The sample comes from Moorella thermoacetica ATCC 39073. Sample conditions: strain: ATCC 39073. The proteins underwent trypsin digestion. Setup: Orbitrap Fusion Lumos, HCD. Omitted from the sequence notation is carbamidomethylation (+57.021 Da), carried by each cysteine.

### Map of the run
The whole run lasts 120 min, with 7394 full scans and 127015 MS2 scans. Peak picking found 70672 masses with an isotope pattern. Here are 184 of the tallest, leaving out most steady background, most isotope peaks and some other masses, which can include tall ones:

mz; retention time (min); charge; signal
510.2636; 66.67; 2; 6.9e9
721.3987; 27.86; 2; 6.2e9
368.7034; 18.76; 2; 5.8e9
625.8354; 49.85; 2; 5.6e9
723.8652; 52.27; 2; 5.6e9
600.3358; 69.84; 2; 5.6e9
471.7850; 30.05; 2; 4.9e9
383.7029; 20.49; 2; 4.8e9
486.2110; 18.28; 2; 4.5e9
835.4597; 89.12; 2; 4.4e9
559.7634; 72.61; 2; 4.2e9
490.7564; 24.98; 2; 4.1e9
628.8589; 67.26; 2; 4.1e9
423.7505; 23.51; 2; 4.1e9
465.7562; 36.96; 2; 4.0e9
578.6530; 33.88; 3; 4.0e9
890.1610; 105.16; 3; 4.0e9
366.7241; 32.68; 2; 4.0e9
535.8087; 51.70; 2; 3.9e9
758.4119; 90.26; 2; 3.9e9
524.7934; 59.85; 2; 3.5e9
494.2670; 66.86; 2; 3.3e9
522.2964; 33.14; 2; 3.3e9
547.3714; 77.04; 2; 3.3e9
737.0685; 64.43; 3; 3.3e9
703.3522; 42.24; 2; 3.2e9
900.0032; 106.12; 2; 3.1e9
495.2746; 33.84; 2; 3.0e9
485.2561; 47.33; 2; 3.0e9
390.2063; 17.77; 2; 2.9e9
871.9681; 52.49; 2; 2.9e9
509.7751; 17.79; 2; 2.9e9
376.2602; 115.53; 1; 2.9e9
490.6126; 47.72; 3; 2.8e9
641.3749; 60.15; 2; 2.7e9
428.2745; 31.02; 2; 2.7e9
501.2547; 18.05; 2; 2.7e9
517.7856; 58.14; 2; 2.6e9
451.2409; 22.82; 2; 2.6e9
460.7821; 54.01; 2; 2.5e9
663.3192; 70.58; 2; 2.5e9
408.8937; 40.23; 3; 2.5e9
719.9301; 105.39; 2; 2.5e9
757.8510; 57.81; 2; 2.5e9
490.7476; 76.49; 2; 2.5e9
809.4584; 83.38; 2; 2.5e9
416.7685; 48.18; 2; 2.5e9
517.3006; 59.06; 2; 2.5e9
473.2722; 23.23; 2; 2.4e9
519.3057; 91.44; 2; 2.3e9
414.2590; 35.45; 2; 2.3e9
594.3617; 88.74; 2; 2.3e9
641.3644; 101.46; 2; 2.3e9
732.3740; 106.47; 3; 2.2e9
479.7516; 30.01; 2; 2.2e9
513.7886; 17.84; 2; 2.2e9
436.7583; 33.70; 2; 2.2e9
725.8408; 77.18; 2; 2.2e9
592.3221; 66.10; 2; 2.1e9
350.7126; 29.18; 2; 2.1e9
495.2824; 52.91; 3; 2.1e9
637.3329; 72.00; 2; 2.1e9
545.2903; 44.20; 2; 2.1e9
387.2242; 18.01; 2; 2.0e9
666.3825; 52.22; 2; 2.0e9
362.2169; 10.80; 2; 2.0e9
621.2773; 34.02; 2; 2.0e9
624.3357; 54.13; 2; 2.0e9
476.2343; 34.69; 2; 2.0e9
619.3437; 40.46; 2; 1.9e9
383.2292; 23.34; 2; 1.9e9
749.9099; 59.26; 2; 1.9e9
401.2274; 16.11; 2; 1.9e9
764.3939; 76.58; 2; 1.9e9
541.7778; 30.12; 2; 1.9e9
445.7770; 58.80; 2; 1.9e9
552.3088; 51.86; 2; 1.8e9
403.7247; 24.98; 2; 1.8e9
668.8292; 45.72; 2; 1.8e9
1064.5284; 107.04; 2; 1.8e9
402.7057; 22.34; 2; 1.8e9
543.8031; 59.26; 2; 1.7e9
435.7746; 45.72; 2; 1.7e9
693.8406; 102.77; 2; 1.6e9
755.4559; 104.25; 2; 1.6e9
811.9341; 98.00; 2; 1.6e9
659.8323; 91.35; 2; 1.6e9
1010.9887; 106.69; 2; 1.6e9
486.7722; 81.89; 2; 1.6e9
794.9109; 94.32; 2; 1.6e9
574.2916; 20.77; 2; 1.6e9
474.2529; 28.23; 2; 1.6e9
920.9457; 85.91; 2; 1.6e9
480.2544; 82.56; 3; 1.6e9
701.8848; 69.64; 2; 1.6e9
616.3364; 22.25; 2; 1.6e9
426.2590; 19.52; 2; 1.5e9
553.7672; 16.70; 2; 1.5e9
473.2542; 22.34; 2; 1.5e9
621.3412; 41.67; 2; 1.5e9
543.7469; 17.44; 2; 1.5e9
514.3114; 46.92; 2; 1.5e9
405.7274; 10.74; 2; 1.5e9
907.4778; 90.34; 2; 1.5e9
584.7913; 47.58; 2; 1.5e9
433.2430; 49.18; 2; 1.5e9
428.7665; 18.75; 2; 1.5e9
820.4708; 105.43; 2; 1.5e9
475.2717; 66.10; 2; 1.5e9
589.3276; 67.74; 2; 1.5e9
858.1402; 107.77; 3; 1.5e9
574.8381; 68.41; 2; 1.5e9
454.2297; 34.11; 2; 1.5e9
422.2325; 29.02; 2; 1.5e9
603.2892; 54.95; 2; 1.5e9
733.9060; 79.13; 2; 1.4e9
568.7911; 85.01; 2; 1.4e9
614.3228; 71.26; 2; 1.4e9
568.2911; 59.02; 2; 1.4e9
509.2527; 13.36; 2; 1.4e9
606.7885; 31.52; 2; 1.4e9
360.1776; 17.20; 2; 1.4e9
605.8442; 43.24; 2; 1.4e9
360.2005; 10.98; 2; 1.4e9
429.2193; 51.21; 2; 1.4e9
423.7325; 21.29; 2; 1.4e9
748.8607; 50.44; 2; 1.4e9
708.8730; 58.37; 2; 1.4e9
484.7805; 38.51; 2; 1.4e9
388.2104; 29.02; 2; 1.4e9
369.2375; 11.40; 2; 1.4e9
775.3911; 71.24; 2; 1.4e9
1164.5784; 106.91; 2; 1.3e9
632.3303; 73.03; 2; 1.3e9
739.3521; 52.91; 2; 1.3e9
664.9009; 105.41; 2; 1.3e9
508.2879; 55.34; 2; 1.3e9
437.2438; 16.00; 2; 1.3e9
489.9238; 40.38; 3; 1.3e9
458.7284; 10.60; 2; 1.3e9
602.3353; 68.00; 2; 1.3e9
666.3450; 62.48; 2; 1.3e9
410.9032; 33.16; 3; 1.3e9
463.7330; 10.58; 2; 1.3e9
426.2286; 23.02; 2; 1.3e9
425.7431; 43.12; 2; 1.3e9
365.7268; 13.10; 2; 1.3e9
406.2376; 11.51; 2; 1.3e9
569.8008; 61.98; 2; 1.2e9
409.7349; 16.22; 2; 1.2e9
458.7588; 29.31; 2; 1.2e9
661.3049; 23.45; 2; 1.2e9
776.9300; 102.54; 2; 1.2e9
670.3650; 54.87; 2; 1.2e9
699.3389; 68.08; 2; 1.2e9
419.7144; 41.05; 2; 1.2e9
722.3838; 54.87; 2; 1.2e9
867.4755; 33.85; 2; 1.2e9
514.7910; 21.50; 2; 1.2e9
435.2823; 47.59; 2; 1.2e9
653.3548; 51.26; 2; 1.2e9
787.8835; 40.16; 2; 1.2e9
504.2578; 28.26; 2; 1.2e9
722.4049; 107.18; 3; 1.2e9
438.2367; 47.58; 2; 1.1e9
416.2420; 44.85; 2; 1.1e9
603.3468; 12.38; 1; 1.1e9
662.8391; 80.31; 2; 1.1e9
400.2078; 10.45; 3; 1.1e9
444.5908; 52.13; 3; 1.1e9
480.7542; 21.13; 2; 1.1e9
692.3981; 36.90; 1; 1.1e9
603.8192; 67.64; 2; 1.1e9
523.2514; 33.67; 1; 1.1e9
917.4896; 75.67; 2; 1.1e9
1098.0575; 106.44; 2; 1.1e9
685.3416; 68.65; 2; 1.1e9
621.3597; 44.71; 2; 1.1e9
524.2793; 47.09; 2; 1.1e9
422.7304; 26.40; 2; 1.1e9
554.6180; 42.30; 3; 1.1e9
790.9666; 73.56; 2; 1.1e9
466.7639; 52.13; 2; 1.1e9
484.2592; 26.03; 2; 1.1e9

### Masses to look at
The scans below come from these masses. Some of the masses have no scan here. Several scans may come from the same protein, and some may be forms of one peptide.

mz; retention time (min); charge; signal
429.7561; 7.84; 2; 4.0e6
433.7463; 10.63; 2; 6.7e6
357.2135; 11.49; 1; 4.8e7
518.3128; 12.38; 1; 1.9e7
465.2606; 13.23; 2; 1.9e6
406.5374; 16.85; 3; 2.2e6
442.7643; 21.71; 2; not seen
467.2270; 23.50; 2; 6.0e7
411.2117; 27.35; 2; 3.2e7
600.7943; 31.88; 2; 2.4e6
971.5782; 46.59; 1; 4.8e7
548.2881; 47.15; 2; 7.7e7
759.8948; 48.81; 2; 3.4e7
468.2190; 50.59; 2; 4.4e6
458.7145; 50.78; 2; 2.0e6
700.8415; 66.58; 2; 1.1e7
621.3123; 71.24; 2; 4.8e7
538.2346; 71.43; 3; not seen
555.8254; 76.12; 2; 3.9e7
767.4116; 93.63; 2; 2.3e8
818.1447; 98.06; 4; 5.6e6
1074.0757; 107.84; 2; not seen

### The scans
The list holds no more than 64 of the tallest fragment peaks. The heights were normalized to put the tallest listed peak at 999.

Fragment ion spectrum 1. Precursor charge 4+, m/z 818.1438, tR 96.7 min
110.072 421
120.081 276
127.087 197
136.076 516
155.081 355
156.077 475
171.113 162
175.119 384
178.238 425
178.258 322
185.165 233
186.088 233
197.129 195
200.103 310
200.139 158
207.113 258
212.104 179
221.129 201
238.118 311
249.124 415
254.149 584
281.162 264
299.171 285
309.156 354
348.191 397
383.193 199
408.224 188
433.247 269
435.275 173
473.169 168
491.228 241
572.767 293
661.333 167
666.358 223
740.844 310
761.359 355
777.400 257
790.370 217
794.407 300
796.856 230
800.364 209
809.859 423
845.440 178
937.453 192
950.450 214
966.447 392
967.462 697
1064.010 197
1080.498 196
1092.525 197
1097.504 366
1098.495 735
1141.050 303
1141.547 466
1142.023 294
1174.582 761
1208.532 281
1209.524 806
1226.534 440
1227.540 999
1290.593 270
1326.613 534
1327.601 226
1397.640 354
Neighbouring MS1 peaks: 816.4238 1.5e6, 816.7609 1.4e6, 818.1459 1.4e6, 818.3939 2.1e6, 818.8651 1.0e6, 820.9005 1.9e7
Top hit: no peptide assigned

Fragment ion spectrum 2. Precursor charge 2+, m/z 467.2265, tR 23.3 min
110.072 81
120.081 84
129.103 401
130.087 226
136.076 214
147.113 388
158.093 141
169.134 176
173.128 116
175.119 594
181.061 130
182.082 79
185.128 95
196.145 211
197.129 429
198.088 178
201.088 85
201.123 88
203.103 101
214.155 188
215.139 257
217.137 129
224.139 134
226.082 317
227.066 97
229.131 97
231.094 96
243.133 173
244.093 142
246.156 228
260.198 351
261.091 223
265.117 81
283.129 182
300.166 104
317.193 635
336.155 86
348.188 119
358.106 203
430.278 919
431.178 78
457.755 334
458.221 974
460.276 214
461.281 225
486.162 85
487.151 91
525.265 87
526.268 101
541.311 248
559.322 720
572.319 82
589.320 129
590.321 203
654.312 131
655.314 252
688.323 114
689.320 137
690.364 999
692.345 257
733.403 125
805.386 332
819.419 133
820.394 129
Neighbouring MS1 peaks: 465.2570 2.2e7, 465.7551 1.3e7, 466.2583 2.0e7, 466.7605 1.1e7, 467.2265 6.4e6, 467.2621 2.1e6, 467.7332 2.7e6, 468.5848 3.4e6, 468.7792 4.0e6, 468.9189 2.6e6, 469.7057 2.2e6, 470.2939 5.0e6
Top hit: QDMELAAR
Assignment confidence: almost certain
Source protein: Carbonic anhydrase (Moth_1227, Q2RJ48)
Annotation:
- 158.093: y_1-NH3+
- 175.119: y_1+
- 185.128: int(LA)
- 215.139: int(EL-CO)
- 226.082: b_2-H2O+
- 227.066: b_2-NH3+
- 229.131: y_2-NH3+
- 243.133: int(EL)
- 244.093: b_2+
- 246.156: y_2+
- 261.091: int(ME)
- 300.166: y_3-NH3+
- 317.193: y_3+
- 358.106: b_3-NH3+
- 430.278: y_4+
- 458.221: parent-H2O++
- 486.162: b_4-H2O+
- 487.151: b_4-NH3+
- 541.311: y_5-H2O+
- 559.322: y_5+
- 690.364: y_6+
- 805.386: y_7+

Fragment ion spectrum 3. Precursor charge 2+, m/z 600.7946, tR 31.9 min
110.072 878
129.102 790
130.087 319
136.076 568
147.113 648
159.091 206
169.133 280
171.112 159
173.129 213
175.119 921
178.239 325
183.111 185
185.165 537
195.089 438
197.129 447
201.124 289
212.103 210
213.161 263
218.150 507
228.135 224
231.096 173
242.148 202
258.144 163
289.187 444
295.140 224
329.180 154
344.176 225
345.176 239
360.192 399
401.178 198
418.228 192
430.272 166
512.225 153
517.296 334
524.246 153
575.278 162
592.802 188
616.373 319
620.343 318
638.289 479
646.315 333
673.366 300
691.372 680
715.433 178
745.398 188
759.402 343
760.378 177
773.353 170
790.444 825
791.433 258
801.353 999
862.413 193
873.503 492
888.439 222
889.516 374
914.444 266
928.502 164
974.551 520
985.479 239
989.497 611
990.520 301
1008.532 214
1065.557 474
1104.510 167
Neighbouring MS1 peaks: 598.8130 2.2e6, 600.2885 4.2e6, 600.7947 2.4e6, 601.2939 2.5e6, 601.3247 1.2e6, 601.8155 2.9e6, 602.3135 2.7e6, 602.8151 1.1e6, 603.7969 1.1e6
Top hit: (pyro)-QRQDMELAAR
Assignment confidence: about even
Source protein: Carbonic anhydrase (Moth_1227, Q2RJ48), if the peptide is right
Annotation:
- 175.119: y_1+
- 430.272: y_4+
Probably mixed in: VLTELAEQGNK, 2+, precursor 601.32. Ions: y_1+ 147.113, b_2+ 213.161, y_5+ 575.278, y_6+ 646.315, y_7+ 759.402, y_8+ 888.439

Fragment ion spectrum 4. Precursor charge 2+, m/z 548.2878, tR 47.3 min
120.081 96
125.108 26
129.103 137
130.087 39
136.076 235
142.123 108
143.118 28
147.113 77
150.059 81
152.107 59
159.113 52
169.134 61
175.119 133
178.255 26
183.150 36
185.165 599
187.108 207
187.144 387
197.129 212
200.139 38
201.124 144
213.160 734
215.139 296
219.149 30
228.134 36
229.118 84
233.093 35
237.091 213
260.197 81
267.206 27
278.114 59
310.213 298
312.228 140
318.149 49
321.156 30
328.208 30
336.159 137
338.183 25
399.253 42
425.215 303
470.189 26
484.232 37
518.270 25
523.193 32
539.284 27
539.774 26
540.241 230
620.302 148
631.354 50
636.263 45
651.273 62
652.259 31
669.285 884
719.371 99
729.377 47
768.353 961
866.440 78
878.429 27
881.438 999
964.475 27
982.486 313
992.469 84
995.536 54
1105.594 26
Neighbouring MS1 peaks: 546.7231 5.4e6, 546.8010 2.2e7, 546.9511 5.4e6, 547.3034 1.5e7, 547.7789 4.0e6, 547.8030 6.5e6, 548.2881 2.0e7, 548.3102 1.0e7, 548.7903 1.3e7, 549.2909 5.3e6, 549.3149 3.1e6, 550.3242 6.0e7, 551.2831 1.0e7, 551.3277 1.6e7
Top hit: LTLVEDSYR
Assignment confidence: almost certain
Source protein: Carbonic anhydrase (Moth_1227, Q2RJ48)
Annotation:
- 136.076: imm(Y)
- 175.119: y_1+
- 185.165: int(LV-CO)
- 187.144: a_2+
- 197.129: b_2-H2O+
- 201.124: int(VE-CO)
- 213.160: int(LV)
- 215.139: b_2+
- 229.118: int(VE)
- 310.213: b_3-H2O+
- 321.156: y_2-NH3+
- 338.183: y_2+
- 425.215: y_3+
- 539.284: parent-H2O++
- 539.774: parent-NH3++
- 540.241: y_4+
- 651.273: y_5-H2O+
- 652.259: y_5-NH3+
- 669.285: y_5+
- 768.353: y_6+
- 881.438: y_7+
- 964.475: y_8-H2O+
- 982.486: y_8+

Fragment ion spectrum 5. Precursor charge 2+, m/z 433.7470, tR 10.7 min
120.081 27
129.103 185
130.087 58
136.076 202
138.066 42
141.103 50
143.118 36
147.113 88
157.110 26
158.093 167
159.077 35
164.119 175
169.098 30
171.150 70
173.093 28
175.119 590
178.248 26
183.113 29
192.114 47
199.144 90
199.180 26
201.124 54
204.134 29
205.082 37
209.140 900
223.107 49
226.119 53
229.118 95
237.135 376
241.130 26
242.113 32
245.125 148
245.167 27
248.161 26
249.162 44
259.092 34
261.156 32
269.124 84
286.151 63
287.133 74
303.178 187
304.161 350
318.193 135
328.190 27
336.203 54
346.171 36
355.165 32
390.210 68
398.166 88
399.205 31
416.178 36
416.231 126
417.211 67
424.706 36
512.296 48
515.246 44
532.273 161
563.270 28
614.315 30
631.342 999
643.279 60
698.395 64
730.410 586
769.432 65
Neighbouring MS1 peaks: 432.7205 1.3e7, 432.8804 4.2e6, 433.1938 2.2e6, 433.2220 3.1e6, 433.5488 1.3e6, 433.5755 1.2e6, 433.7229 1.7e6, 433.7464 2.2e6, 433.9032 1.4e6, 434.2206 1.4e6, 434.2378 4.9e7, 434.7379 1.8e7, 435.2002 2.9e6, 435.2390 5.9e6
Top hit: PASVHVTR
Assignment confidence: less likely
Source protein: UvrB/UvrC protein (Moth_0160, Q2RM41), if the peptide is right
Annotation:
- 141.103: a_2+
- 157.110: y_1-H2O+
- 158.093: y_1-NH3+
- 169.098: b_2+
- 175.119: y_1+
- 512.296: y_4+
- 698.395: y_6+
- 769.432: y_7+

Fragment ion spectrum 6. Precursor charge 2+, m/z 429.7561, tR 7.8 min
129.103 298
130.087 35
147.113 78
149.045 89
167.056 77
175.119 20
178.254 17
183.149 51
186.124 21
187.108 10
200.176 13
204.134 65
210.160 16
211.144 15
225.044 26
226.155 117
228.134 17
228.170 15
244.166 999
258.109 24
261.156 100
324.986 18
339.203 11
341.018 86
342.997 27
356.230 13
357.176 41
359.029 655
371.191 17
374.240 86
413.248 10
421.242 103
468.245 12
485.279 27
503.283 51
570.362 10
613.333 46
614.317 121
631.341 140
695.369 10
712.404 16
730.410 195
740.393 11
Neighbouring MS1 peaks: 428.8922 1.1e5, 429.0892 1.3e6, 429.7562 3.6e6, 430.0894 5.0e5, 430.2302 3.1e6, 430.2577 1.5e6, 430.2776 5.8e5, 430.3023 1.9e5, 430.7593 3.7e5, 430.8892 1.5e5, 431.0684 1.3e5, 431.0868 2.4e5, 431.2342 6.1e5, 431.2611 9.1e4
Top hit: KVQEIGGK
Assignment confidence: highly likely
Source protein: DNA-directed RNA polymerase subunit beta' (rpoC, Q2RFP0)
Annotation:
- 129.103: y_1-H2O+
- 130.087: y_1-NH3+
- 147.113: y_1+
- 186.124: y_2-H2O+
- 187.108: y_2-NH3+
- 200.176: a_2+
- 204.134: y_2+
- 210.160: b_2-H2O+
- 211.144: b_2-NH3+
- 228.134: int(IGG)
- 228.170: b_2+
- 261.156: y_3+
- 339.203: b_3-NH3+
- 356.230: b_3+
- 357.176: int(VQE)
- 371.191: int(QEI)
- 374.240: y_4+
- 421.242: parent-NH3++
- 468.245: b_4-NH3+
- 503.283: y_5+
- 613.333: y_6-H2O+
- 614.317: y_6-NH3+
- 631.341: y_6+
- 695.369: b_7-NH3+
- 712.404: b_7+
- 730.410: y_7+

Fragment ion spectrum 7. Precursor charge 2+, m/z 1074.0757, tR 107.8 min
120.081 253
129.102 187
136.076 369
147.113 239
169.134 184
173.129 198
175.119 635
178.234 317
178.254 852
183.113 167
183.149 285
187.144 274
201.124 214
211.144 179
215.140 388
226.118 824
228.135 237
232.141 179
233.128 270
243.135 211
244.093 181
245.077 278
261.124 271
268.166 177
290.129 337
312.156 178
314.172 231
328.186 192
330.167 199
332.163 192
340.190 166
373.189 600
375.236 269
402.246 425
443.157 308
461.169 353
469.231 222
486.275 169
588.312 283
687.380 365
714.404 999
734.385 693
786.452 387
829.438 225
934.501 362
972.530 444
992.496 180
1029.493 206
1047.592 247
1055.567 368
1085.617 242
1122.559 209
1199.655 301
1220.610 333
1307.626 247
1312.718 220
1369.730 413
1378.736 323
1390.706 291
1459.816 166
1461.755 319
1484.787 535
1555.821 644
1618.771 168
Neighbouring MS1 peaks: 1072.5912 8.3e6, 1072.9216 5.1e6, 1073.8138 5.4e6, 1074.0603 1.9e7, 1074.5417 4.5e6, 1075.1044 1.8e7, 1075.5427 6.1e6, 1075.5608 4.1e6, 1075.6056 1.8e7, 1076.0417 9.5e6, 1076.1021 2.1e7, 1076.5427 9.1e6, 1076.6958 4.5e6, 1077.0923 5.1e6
Top hit: SIPQFLAGLLDYDPELEVK
Assignment confidence: highly likely
Source protein: UvrB/UvrC protein (Moth_0160, Q2RM41)
Annotation:
- 120.081: imm(F)
- 129.102: y_1-H2O+
- 136.076: imm(Y)
- 147.113: y_1+
- 173.129: a_2+
- 183.113: b_2-H2O+
- 201.124: b_2+
- 714.404: y_6+
- 829.438: y_7+
- 992.496: y_8+
- 1220.610: y_10+
- 1390.706: y_12+
- 1461.755: y_13+

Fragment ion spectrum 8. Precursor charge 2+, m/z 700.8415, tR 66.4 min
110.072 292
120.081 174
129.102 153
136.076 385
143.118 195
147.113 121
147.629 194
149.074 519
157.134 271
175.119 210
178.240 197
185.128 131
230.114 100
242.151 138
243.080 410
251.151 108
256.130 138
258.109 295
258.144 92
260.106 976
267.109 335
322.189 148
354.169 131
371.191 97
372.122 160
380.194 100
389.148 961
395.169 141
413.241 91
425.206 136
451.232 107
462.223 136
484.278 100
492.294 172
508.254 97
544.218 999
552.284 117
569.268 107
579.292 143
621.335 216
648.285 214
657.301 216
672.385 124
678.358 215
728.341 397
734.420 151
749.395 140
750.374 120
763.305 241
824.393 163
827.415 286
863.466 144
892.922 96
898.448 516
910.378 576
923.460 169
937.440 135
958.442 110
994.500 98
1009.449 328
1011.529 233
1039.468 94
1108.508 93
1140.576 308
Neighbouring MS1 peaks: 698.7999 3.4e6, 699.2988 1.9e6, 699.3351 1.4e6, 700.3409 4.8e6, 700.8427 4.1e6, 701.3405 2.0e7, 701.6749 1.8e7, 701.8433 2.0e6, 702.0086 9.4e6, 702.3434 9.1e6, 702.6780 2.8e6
Top hit: not identified

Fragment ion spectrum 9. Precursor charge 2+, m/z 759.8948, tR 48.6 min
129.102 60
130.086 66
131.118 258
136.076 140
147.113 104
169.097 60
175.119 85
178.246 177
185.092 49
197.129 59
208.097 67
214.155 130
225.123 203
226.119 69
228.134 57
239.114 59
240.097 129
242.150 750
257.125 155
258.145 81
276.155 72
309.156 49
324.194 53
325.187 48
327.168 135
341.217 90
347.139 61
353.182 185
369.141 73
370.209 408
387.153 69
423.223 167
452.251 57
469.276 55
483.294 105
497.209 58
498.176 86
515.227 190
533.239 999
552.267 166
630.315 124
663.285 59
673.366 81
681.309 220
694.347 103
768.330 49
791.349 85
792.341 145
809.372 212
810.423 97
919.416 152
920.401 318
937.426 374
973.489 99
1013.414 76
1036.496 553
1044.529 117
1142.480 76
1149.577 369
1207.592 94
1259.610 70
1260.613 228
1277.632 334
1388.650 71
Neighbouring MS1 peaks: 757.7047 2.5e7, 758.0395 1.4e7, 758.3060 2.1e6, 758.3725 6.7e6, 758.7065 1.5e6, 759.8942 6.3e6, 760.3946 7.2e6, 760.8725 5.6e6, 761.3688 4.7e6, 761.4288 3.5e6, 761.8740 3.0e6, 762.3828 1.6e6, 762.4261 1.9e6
Top hit: LQQLVQQEEFEK
Assignment confidence: almost certain
Source protein: UvrB/UvrC protein (Moth_0160, Q2RM41)
Annotation:
- 129.102: y_1-H2O+
- 130.086: y_1-NH3+
- 147.113: y_1+
- 214.155: a_2+
- 225.123: b_2-NH3+
- 228.134: int(VQ)
- 242.150: b_2+
- 257.125: int(QQ)
- 258.145: y_2-H2O+
- 276.155: y_2+
- 341.217: int(QLV)
- 353.182: b_3-NH3+
- 369.141: int(QEE-H2O)
- 370.209: b_3+
- 387.153: int(QEE)
- 423.223: y_3+
- 469.276: int(QQLV)
- 483.294: b_4+
- 552.267: y_4+
- 630.315: y_10-H2O++
- 681.309: y_5+
- 694.347: y_11-H2O++
- 792.341: y_6-NH3+
- 809.372: y_6+
- 919.416: y_7-H2O+
- 920.401: y_7-NH3+
- 937.426: y_7+
- 1036.496: y_8+
- 1149.577: y_9+
- 1260.613: y_10-NH3+
- 1277.632: y_10+

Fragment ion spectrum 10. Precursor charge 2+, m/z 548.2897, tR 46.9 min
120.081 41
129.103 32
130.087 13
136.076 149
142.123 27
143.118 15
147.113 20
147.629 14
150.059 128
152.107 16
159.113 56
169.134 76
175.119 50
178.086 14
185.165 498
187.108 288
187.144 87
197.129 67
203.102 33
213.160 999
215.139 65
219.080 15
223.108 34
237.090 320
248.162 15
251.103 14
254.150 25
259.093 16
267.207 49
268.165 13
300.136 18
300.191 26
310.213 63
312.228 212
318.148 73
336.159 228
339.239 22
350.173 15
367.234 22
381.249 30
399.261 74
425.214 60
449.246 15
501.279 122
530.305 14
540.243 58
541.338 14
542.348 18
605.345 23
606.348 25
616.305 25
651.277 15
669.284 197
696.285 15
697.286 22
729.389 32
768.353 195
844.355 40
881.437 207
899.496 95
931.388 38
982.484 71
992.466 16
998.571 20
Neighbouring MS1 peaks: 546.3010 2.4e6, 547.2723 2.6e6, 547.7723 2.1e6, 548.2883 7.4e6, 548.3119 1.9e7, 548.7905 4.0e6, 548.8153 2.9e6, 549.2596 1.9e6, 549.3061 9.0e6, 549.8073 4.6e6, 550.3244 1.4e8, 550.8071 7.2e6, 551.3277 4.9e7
The same precursor as scan 4 and at about the same time. The peaks in common include scan 4's b_2+, y_1+, y_3+, y_4+, y_5+, y_6+, y_7+ and y_8+.
Top hit: LTLVEDSYR
Assignment confidence: almost certain
Source protein: Carbonic anhydrase (Moth_1227, Q2RJ48)
Annotation:
- 136.076: imm(Y)
- 175.119: y_1+
- 187.144: a_2+
- 197.129: b_2-H2O+
- 215.139: b_2+
- 310.213: b_3-H2O+
- 425.214: y_3+
- 540.243: y_4+
- 651.277: y_5-H2O+
- 669.284: y_5+
- 768.353: y_6+
- 881.437: y_7+
- 982.484: y_8+

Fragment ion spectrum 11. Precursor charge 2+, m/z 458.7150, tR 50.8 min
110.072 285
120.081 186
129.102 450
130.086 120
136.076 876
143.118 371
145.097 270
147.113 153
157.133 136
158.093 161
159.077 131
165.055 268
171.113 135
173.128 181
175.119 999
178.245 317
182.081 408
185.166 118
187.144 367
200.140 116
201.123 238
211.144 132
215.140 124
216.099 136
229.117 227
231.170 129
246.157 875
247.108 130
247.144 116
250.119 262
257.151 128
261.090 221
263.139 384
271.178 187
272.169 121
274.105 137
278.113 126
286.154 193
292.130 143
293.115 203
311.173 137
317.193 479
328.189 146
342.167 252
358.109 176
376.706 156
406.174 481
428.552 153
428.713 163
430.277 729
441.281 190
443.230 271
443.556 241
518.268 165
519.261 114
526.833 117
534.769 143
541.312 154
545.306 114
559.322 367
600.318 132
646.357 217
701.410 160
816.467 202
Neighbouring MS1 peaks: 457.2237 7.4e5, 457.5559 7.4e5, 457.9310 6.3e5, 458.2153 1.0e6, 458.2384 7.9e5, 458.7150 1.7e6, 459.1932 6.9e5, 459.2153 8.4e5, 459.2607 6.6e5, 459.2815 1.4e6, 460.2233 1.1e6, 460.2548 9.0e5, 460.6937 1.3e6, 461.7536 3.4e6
Relative to scan 2, this peptide measures about 17.02 Da lighter. Shared peaks include that scan's y_1+, y_2+, y_3+, y_4+ and y_5+.
Top hit: (pyro)-QDMELAAR
Assignment confidence: almost certain
Source protein: Carbonic anhydrase (Moth_1227, Q2RJ48)
Annotation:
- 158.093: y_1-NH3+
- 175.119: y_1+
- 246.157: y_2+
- 317.193: y_3+
- 358.109: b_3+
- 430.277: y_4+
- 541.312: y_5-H2O+
- 559.322: y_5+

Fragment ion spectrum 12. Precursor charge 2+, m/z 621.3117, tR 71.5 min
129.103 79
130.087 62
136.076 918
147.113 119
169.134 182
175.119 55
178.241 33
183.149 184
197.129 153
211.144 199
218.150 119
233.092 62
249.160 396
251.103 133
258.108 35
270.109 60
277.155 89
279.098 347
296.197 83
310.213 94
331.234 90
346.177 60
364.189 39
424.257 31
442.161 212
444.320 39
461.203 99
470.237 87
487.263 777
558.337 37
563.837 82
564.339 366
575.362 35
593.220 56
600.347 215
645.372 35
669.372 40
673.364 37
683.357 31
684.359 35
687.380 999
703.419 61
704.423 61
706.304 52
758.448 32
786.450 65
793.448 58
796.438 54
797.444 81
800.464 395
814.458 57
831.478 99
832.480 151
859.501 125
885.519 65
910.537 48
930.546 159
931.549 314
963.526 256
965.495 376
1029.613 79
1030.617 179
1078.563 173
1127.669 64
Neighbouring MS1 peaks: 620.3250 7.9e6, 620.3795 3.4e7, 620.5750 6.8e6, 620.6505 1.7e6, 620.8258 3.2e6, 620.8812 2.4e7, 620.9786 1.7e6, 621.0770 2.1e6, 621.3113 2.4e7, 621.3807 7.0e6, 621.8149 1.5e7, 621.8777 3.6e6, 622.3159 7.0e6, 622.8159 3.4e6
Top hit: YDYLSLPGASR
Assignment confidence: almost certain
Source protein: Carbonic anhydrase (Moth_1227, Q2RJ48)
Annotation:
- 136.076: imm(Y)
- 175.119: y_1+
- 249.160: int(YL-CO)
- 251.103: a_2+
- 277.155: int(YL)
- 279.098: b_2+
- 346.177: int(YLS-H2O)
- 364.189: int(YLS)
- 442.161: b_3+
- 470.237: y_5-NH3+
- 487.263: y_5+
- 600.347: y_6+
- 669.372: y_7-H2O+
- 687.380: y_7+
- 800.464: y_8+
- 963.526: y_9+
- 1078.563: y_10+
Probably mixed in: LPVVQQMILAK, 2+, precursor 620.38. Ions: y_1+ 147.113, b_2+ 211.144, y_2+ 218.150, b_3+ 310.213, y_3+ 331.234, y_4+ 444.320, y_5+ 575.362, y_6+ 703.419, b_7+ 796.438, y_7+ 831.478, y_8+ 930.546, y_9+ 1029.613

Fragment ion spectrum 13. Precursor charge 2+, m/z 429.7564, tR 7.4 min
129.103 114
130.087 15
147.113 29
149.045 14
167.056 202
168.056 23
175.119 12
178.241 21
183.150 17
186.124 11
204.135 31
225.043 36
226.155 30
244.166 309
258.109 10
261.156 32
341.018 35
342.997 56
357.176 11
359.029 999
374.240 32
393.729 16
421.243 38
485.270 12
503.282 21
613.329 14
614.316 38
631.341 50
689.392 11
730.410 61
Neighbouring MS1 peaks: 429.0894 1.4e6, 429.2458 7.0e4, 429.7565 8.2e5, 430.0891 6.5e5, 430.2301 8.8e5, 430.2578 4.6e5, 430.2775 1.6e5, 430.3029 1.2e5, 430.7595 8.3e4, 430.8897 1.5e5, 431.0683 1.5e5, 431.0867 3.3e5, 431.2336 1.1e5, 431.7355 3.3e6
The same precursor as scan 6 and at about the same time. Shared peaks include scan 6's y_1+, y_2+, y_3+, y_4+, y_5+, y_6+ and y_7+.
Top hit: KVQEIGGK
Assignment confidence: highly likely
Source protein: DNA-directed RNA polymerase subunit beta' (rpoC, Q2RFP0)
Annotation:
- 129.103: y_1-H2O+
- 130.087: y_1-NH3+
- 147.113: y_1+
- 186.124: y_2-H2O+
- 204.135: y_2+
- 261.156: y_3+
- 374.240: y_4+
- 421.243: parent-NH3++
- 485.270: b_4+
- 503.282: y_5+
- 613.329: y_6-H2O+
- 614.316: y_6-NH3+
- 631.341: y_6+
- 730.410: y_7+

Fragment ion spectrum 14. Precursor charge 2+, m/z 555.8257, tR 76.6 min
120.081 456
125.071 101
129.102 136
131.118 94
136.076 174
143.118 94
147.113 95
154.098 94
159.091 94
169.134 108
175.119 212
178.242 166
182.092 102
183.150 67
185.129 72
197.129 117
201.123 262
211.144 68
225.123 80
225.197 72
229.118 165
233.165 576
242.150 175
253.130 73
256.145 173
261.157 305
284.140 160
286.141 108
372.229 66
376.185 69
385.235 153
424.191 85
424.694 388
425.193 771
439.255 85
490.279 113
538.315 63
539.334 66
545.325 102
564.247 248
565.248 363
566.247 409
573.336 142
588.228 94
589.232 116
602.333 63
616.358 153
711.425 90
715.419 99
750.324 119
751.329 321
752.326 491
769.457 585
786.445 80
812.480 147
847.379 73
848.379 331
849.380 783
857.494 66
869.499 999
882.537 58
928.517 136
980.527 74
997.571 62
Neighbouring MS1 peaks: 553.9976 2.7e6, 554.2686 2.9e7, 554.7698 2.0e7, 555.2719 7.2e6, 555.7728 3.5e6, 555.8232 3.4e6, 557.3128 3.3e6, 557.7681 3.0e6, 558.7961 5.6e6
Top hit: IQGPVAAWLR
Assignment confidence: almost certain
Source protein: Carbonic anhydrase (Moth_1227, Q2RJ48)
Annotation:
- 159.091: imm(W)
- 175.119: y_1+
- 225.123: b_2-NH3+
- 242.150: b_2+
- 545.325: y_4+
- 616.358: y_5+
- 715.419: y_6+
- 812.480: y_7+
- 869.499: y_8+
- 980.527: y_9-NH3+

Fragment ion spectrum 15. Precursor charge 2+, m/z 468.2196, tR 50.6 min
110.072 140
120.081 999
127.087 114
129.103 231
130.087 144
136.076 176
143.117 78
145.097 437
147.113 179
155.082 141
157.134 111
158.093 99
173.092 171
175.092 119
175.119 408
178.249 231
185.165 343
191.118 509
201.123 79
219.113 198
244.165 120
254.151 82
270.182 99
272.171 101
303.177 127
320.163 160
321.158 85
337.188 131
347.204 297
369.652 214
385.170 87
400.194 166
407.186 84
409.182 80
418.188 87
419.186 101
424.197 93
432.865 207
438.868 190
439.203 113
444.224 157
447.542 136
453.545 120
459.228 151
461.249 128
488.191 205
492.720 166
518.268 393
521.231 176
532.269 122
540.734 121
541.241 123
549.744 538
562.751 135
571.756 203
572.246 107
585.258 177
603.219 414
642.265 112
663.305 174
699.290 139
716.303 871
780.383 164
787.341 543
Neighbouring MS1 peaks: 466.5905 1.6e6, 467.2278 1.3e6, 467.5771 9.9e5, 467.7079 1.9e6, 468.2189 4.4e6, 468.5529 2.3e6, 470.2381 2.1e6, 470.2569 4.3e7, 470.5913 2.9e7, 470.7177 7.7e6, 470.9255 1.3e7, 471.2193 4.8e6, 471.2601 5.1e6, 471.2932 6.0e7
Top hit: no peptide assigned

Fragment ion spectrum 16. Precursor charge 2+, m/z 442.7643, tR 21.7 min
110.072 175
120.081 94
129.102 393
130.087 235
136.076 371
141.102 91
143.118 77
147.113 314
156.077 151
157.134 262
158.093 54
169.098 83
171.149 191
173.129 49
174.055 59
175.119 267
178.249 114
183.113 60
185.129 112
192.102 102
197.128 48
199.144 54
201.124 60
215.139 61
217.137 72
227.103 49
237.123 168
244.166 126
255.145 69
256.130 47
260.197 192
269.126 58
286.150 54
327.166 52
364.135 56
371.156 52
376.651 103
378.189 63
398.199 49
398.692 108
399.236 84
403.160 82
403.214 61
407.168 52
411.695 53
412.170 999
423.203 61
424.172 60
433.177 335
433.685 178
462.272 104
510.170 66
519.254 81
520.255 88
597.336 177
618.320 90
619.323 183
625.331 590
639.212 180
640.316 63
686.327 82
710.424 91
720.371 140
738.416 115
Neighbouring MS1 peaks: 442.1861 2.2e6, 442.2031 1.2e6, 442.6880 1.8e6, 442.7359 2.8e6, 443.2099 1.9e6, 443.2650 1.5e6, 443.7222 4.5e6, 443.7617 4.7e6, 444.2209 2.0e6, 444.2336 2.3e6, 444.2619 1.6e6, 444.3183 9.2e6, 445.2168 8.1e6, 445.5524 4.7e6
Top hit: ERLPELK
Assignment confidence: highly likely
Source protein: Carbonic anhydrase (Moth_1227, Q2RJ48)
Annotation:
- 129.102: y_1-H2O+
- 130.087: y_1-NH3+
- 147.113: y_1+
- 260.197: y_2+
- 269.126: b_2-NH3+
- 286.150: b_2+
- 399.236: b_3+
- 597.336: a_5+
- 625.331: b_5+
- 710.424: a_6+
- 738.416: b_6+

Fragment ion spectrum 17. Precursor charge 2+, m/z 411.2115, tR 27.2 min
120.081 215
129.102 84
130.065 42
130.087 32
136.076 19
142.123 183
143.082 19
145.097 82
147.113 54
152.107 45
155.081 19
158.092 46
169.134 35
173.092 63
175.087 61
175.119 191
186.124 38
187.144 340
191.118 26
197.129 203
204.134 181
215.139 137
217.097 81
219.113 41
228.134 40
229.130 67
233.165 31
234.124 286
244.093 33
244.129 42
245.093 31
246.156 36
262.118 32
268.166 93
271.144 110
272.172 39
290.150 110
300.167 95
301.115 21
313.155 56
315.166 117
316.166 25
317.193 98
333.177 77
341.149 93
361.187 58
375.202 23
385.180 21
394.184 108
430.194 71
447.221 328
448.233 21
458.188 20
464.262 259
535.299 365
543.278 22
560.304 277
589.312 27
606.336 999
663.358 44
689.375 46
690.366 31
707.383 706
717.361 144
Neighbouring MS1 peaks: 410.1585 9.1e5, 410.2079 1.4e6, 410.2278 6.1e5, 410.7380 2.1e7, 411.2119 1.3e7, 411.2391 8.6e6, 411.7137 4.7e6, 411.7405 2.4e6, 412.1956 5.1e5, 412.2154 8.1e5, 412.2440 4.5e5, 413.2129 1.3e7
Top hit: NFLNEGK
Assignment confidence: almost certain
Source protein: Carbonic anhydrase (Moth_1227, Q2RJ48)
Annotation:
- 120.081: imm(F)
- 129.102: y_1-H2O+
- 130.087: y_1-NH3+
- 147.113: y_1+
- 186.124: y_2-H2O+
- 204.134: y_2+
- 234.124: a_2+
- 245.093: b_2-NH3+
- 262.118: b_2+
- 301.115: int(NEG)
- 315.166: y_3-H2O+
- 333.177: y_3+
- 375.202: b_3+
- 430.194: y_4-NH3+
- 447.221: y_4+
- 543.278: y_5-NH3+
- 560.304: y_5+
Probably mixed in: ITAAFAAR, 2+, precursor 410.74. Ions: y_1+ 175.119, b_2+ 215.139, y_2+ 246.156, y_3+ 317.193, y_4+ 464.262, y_5+ 535.299, y_6+ 606.336, y_7+ 707.383

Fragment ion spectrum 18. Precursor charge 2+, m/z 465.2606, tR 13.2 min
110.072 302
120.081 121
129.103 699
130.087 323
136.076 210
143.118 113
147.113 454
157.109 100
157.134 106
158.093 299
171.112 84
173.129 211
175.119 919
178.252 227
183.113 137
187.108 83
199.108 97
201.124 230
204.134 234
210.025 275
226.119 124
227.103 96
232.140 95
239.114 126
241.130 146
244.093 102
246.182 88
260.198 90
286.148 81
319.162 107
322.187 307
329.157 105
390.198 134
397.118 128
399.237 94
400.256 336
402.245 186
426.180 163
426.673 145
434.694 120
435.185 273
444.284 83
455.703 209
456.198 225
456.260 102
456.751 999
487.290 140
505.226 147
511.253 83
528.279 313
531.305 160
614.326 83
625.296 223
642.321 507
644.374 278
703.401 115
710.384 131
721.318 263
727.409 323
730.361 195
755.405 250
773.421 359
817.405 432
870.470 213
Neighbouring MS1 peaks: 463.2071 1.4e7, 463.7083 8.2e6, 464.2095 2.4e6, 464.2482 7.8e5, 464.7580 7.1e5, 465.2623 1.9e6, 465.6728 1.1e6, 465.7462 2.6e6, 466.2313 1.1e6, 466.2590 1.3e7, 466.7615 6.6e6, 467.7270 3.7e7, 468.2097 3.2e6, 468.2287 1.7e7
Top hit: REIENLR
Assignment confidence: almost certain
Source protein: UvrB/UvrC protein (Moth_0160, Q2RM41)
Annotation:
- 157.109: y_1-H2O+
- 158.093: y_1-NH3+
- 175.119: y_1+
- 286.148: b_2+
- 399.237: b_3+
- 402.245: y_3+
- 456.260: parent-H2O++
- 456.751: parent-NH3++
- 511.253: b_4-NH3+
- 528.279: b_4+
- 614.326: a_5+
- 625.296: b_5-NH3+
- 642.321: b_5+
- 644.374: y_5+
- 727.409: a_6+
- 755.405: b_6+
- 773.421: y_6+

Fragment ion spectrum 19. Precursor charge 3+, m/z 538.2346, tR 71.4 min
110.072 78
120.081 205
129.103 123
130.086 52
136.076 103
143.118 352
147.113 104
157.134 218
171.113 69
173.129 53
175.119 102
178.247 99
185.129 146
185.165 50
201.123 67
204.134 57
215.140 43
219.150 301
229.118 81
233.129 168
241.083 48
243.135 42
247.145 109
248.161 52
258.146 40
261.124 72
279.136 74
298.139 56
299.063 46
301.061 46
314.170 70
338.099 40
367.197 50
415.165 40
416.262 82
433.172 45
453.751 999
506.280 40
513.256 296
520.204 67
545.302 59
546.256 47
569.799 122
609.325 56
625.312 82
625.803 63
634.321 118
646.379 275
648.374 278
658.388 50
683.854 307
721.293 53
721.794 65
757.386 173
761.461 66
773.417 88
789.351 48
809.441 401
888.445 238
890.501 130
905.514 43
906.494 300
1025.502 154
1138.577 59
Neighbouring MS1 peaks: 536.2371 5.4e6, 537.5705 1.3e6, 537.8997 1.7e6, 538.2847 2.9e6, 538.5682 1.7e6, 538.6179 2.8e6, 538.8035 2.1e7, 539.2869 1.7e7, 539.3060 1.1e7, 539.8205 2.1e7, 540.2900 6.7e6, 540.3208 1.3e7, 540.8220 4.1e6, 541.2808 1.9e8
Top hit: no confident match
Part of the spectrum fits: VFVELHDDLEAVAR, 3+, precursor 538.28. Ions: y_1+ 175.119, b_2+ 247.145, y_4+ 416.262, y_5+ 545.302, y_6+ 658.388, y_7+ 773.417, y_8+ 888.445, y_9+ 1025.502

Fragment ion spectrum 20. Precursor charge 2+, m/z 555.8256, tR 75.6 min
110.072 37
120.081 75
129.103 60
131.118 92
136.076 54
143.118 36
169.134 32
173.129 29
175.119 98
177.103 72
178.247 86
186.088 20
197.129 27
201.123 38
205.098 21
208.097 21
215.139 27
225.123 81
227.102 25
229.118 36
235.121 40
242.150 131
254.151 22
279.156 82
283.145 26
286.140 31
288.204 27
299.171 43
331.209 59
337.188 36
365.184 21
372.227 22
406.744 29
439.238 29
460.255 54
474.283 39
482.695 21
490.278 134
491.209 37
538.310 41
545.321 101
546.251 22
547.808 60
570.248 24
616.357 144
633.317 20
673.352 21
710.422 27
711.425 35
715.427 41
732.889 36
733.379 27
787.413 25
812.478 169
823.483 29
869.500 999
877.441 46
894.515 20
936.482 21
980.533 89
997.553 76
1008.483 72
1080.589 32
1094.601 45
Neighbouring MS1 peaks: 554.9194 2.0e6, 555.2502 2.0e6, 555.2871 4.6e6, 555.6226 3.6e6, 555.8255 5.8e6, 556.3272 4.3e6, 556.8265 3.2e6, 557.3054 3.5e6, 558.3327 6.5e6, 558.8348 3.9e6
The same precursor as scan 14. Shared peaks include that scan's b_2+, y_1+, y_4+, y_5+, y_6+, y_7+ and y_8+.
Top hit: IQGPVAAWLR
Assignment confidence: almost certain
Source protein: Carbonic anhydrase (Moth_1227, Q2RJ48)
Annotation:
- 169.134: int(PV-CO)
- 175.119: y_1+
- 186.088: int(QG)
- 197.129: int(PV)
- 225.123: b_2-NH3+
- 242.150: b_2+
- 254.151: int(GPV)
- 288.204: y_2+
- 299.171: b_3+
- 406.744: y_7++
- 474.283: y_3+
- 545.321: y_4+
- 616.357: y_5+
- 715.427: y_6+
- 812.478: y_7+
- 869.500: y_8+
- 980.533: y_9-NH3+
- 997.553: y_9+

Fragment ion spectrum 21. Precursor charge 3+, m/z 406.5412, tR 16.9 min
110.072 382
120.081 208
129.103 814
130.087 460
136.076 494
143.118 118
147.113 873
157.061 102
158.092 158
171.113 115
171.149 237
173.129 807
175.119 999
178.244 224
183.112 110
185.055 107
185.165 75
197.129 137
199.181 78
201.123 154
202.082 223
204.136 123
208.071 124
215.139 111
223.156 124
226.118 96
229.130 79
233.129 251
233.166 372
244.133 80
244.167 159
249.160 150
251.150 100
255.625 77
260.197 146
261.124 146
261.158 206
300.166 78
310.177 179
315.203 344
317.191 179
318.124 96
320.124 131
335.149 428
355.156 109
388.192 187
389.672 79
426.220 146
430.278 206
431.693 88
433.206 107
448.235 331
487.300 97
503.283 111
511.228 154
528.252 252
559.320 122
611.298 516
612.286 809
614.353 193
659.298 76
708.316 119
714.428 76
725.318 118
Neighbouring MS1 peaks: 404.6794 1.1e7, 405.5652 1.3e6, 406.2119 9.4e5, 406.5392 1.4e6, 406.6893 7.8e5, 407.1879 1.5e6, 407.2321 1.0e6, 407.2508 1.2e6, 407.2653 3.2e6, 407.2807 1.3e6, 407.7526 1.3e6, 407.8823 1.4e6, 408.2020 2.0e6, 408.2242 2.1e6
Relative to scan 2, the neutral mass is about 284.16 Da heavier. The peaks in common include that scan's y_1+, y_3+, y_4+ and y_5+. Moved by the same mass: that scan's b_2+ to 528.252 (b_4+ here).
Top hit: QRQDMELAAR
Assignment confidence: almost certain
Source protein: Carbonic anhydrase (Moth_1227, Q2RJ48)
Annotation:
- 158.092: y_1-NH3+
- 175.119: y_1+
- 229.130: y_2-NH3+
- 255.625: b_4-H2O++
- 300.166: y_3-NH3+
- 317.191: y_3+
- 430.278: y_4+
- 511.228: b_4-NH3+
- 528.252: b_4+
- 559.320: y_5+
- 659.298: b_5+

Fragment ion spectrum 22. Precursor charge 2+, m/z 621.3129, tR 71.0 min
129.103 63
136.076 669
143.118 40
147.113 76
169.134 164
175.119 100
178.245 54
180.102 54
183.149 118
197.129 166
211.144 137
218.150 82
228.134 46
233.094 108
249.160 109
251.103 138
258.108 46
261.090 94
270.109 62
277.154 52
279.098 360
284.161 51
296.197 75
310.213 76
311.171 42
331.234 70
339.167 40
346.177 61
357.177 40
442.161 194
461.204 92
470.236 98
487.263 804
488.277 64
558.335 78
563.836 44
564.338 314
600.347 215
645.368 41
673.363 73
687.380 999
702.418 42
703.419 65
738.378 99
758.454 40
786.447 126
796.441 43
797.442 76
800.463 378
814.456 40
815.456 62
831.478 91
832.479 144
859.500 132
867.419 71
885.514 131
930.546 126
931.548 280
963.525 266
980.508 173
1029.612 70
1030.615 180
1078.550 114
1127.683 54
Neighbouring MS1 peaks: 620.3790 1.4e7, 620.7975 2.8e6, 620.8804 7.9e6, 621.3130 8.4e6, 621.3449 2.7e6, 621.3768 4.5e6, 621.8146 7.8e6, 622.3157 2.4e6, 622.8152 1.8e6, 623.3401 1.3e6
The same precursor as scan 12 and at about the same time. The peaks in common include scan 12's b_3+, y_1+, y_5+, y_6+, y_7+, y_8+, y_9+ and y_10+.
Top hit: YDYLSLPGASR
Assignment confidence: almost certain
Source protein: Carbonic anhydrase (Moth_1227, Q2RJ48)
Annotation:
- 136.076: imm(Y)
- 175.119: y_1+
- 249.160: int(YL-CO)
- 251.103: a_2+
- 261.090: b_2-H2O+
- 277.154: int(YL)
- 279.098: b_2+
- 442.161: b_3+
- 470.236: y_5-NH3+
- 487.263: y_5+
- 600.347: y_6+
- 687.380: y_7+
- 800.463: y_8+
- 963.525: y_9+
- 1078.550: y_10+
Probably mixed in: LPVVQQMILAK, 2+, precursor 620.38. Ions: y_1+ 147.113, b_2+ 211.144, y_2+ 218.150, b_3+ 310.213, y_3+ 331.234, y_6+ 703.419, b_7+ 796.441, y_7+ 831.478, y_8+ 930.546, y_9+ 1029.612

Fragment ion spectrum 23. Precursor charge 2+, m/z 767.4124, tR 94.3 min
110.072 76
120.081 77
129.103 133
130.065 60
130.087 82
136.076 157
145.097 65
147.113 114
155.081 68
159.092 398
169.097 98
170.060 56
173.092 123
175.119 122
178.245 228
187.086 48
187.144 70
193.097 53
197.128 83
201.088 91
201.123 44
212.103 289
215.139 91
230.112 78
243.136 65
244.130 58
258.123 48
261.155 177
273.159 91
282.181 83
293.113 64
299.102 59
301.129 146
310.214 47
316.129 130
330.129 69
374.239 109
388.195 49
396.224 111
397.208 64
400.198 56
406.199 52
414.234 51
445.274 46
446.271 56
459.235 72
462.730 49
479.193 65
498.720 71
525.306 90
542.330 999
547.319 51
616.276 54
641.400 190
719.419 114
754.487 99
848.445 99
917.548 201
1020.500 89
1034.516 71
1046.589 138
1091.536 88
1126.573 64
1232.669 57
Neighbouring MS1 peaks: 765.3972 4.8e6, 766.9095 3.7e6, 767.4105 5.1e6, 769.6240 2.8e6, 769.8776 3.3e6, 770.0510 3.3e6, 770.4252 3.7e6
Top hit: unassigned
Part of the spectrum fits: ATGAWEYIVPALNK, 2+, precursor 766.91. Ions: y_1+ 147.113, b_2+ 173.092, b_3+ 230.112, y_2+ 261.155, y_3+ 374.239, y_4+ 445.274, y_5+ 542.330, b_6+ 616.276, y_6+ 641.400, y_7+ 754.487, y_8+ 917.548, y_9+ 1046.589, y_10+ 1232.669

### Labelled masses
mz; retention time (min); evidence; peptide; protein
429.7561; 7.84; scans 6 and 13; KVQEIGGK; rpoC
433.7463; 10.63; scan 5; PASVHVTR (only a guess); UvrB/UvrC protein (Q2RM41), if the peptide is right
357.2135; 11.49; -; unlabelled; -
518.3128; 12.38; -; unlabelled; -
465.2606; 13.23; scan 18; REIENLR; UvrB/UvrC protein (Q2RM41)
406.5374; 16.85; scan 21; QRQDMELAAR; Carbonic anhydrase (Q2RJ48)
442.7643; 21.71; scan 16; ERLPELK; Carbonic anhydrase (Q2RJ48)
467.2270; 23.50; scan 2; QDMELAAR; Carbonic anhydrase (Q2RJ48)
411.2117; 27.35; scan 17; NFLNEGK; Carbonic anhydrase (Q2RJ48)
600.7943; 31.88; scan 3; (pyro)-QRQDMELAAR (uncertain); Carbonic anhydrase (Q2RJ48), if the peptide is right
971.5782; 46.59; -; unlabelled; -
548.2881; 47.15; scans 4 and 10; LTLVEDSYR; Carbonic anhydrase (Q2RJ48)
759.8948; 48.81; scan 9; LQQLVQQEEFEK; UvrB/UvrC protein (Q2RM41)
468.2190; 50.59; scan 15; unlabelled; -
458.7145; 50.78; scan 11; (pyro)-QDMELAAR; Carbonic anhydrase (Q2RJ48)
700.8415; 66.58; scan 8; unlabelled; -
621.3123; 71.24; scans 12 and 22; YDYLSLPGASR; Carbonic anhydrase (Q2RJ48)
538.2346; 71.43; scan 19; unlabelled; -
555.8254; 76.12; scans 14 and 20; IQGPVAAWLR; Carbonic anhydrase (Q2RJ48)
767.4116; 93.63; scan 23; unlabelled; -
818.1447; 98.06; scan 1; unlabelled; -
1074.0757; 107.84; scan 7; SIPQFLAGLLDYDPELEVK; UvrB/UvrC protein (Q2RM41)

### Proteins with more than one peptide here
- Scans 2, 4, 10, 11, 12, 14, 16, 17, 20, 21 and 22: 7 peptides of Carbonic anhydrase (Moth_1227, Q2RJ48). These scans cover residues 16-25, 33-59, 91-100 and 104-110 of its 128 residues. Scan 3 may belong here too.
- Scans 7, 9 and 18: 3 peptides of UvrB/UvrC protein (Moth_0160, Q2RM41). These scans cover residues 43-61, 127-133 and 136-147 of its 169 residues. Scan 5 may belong here too.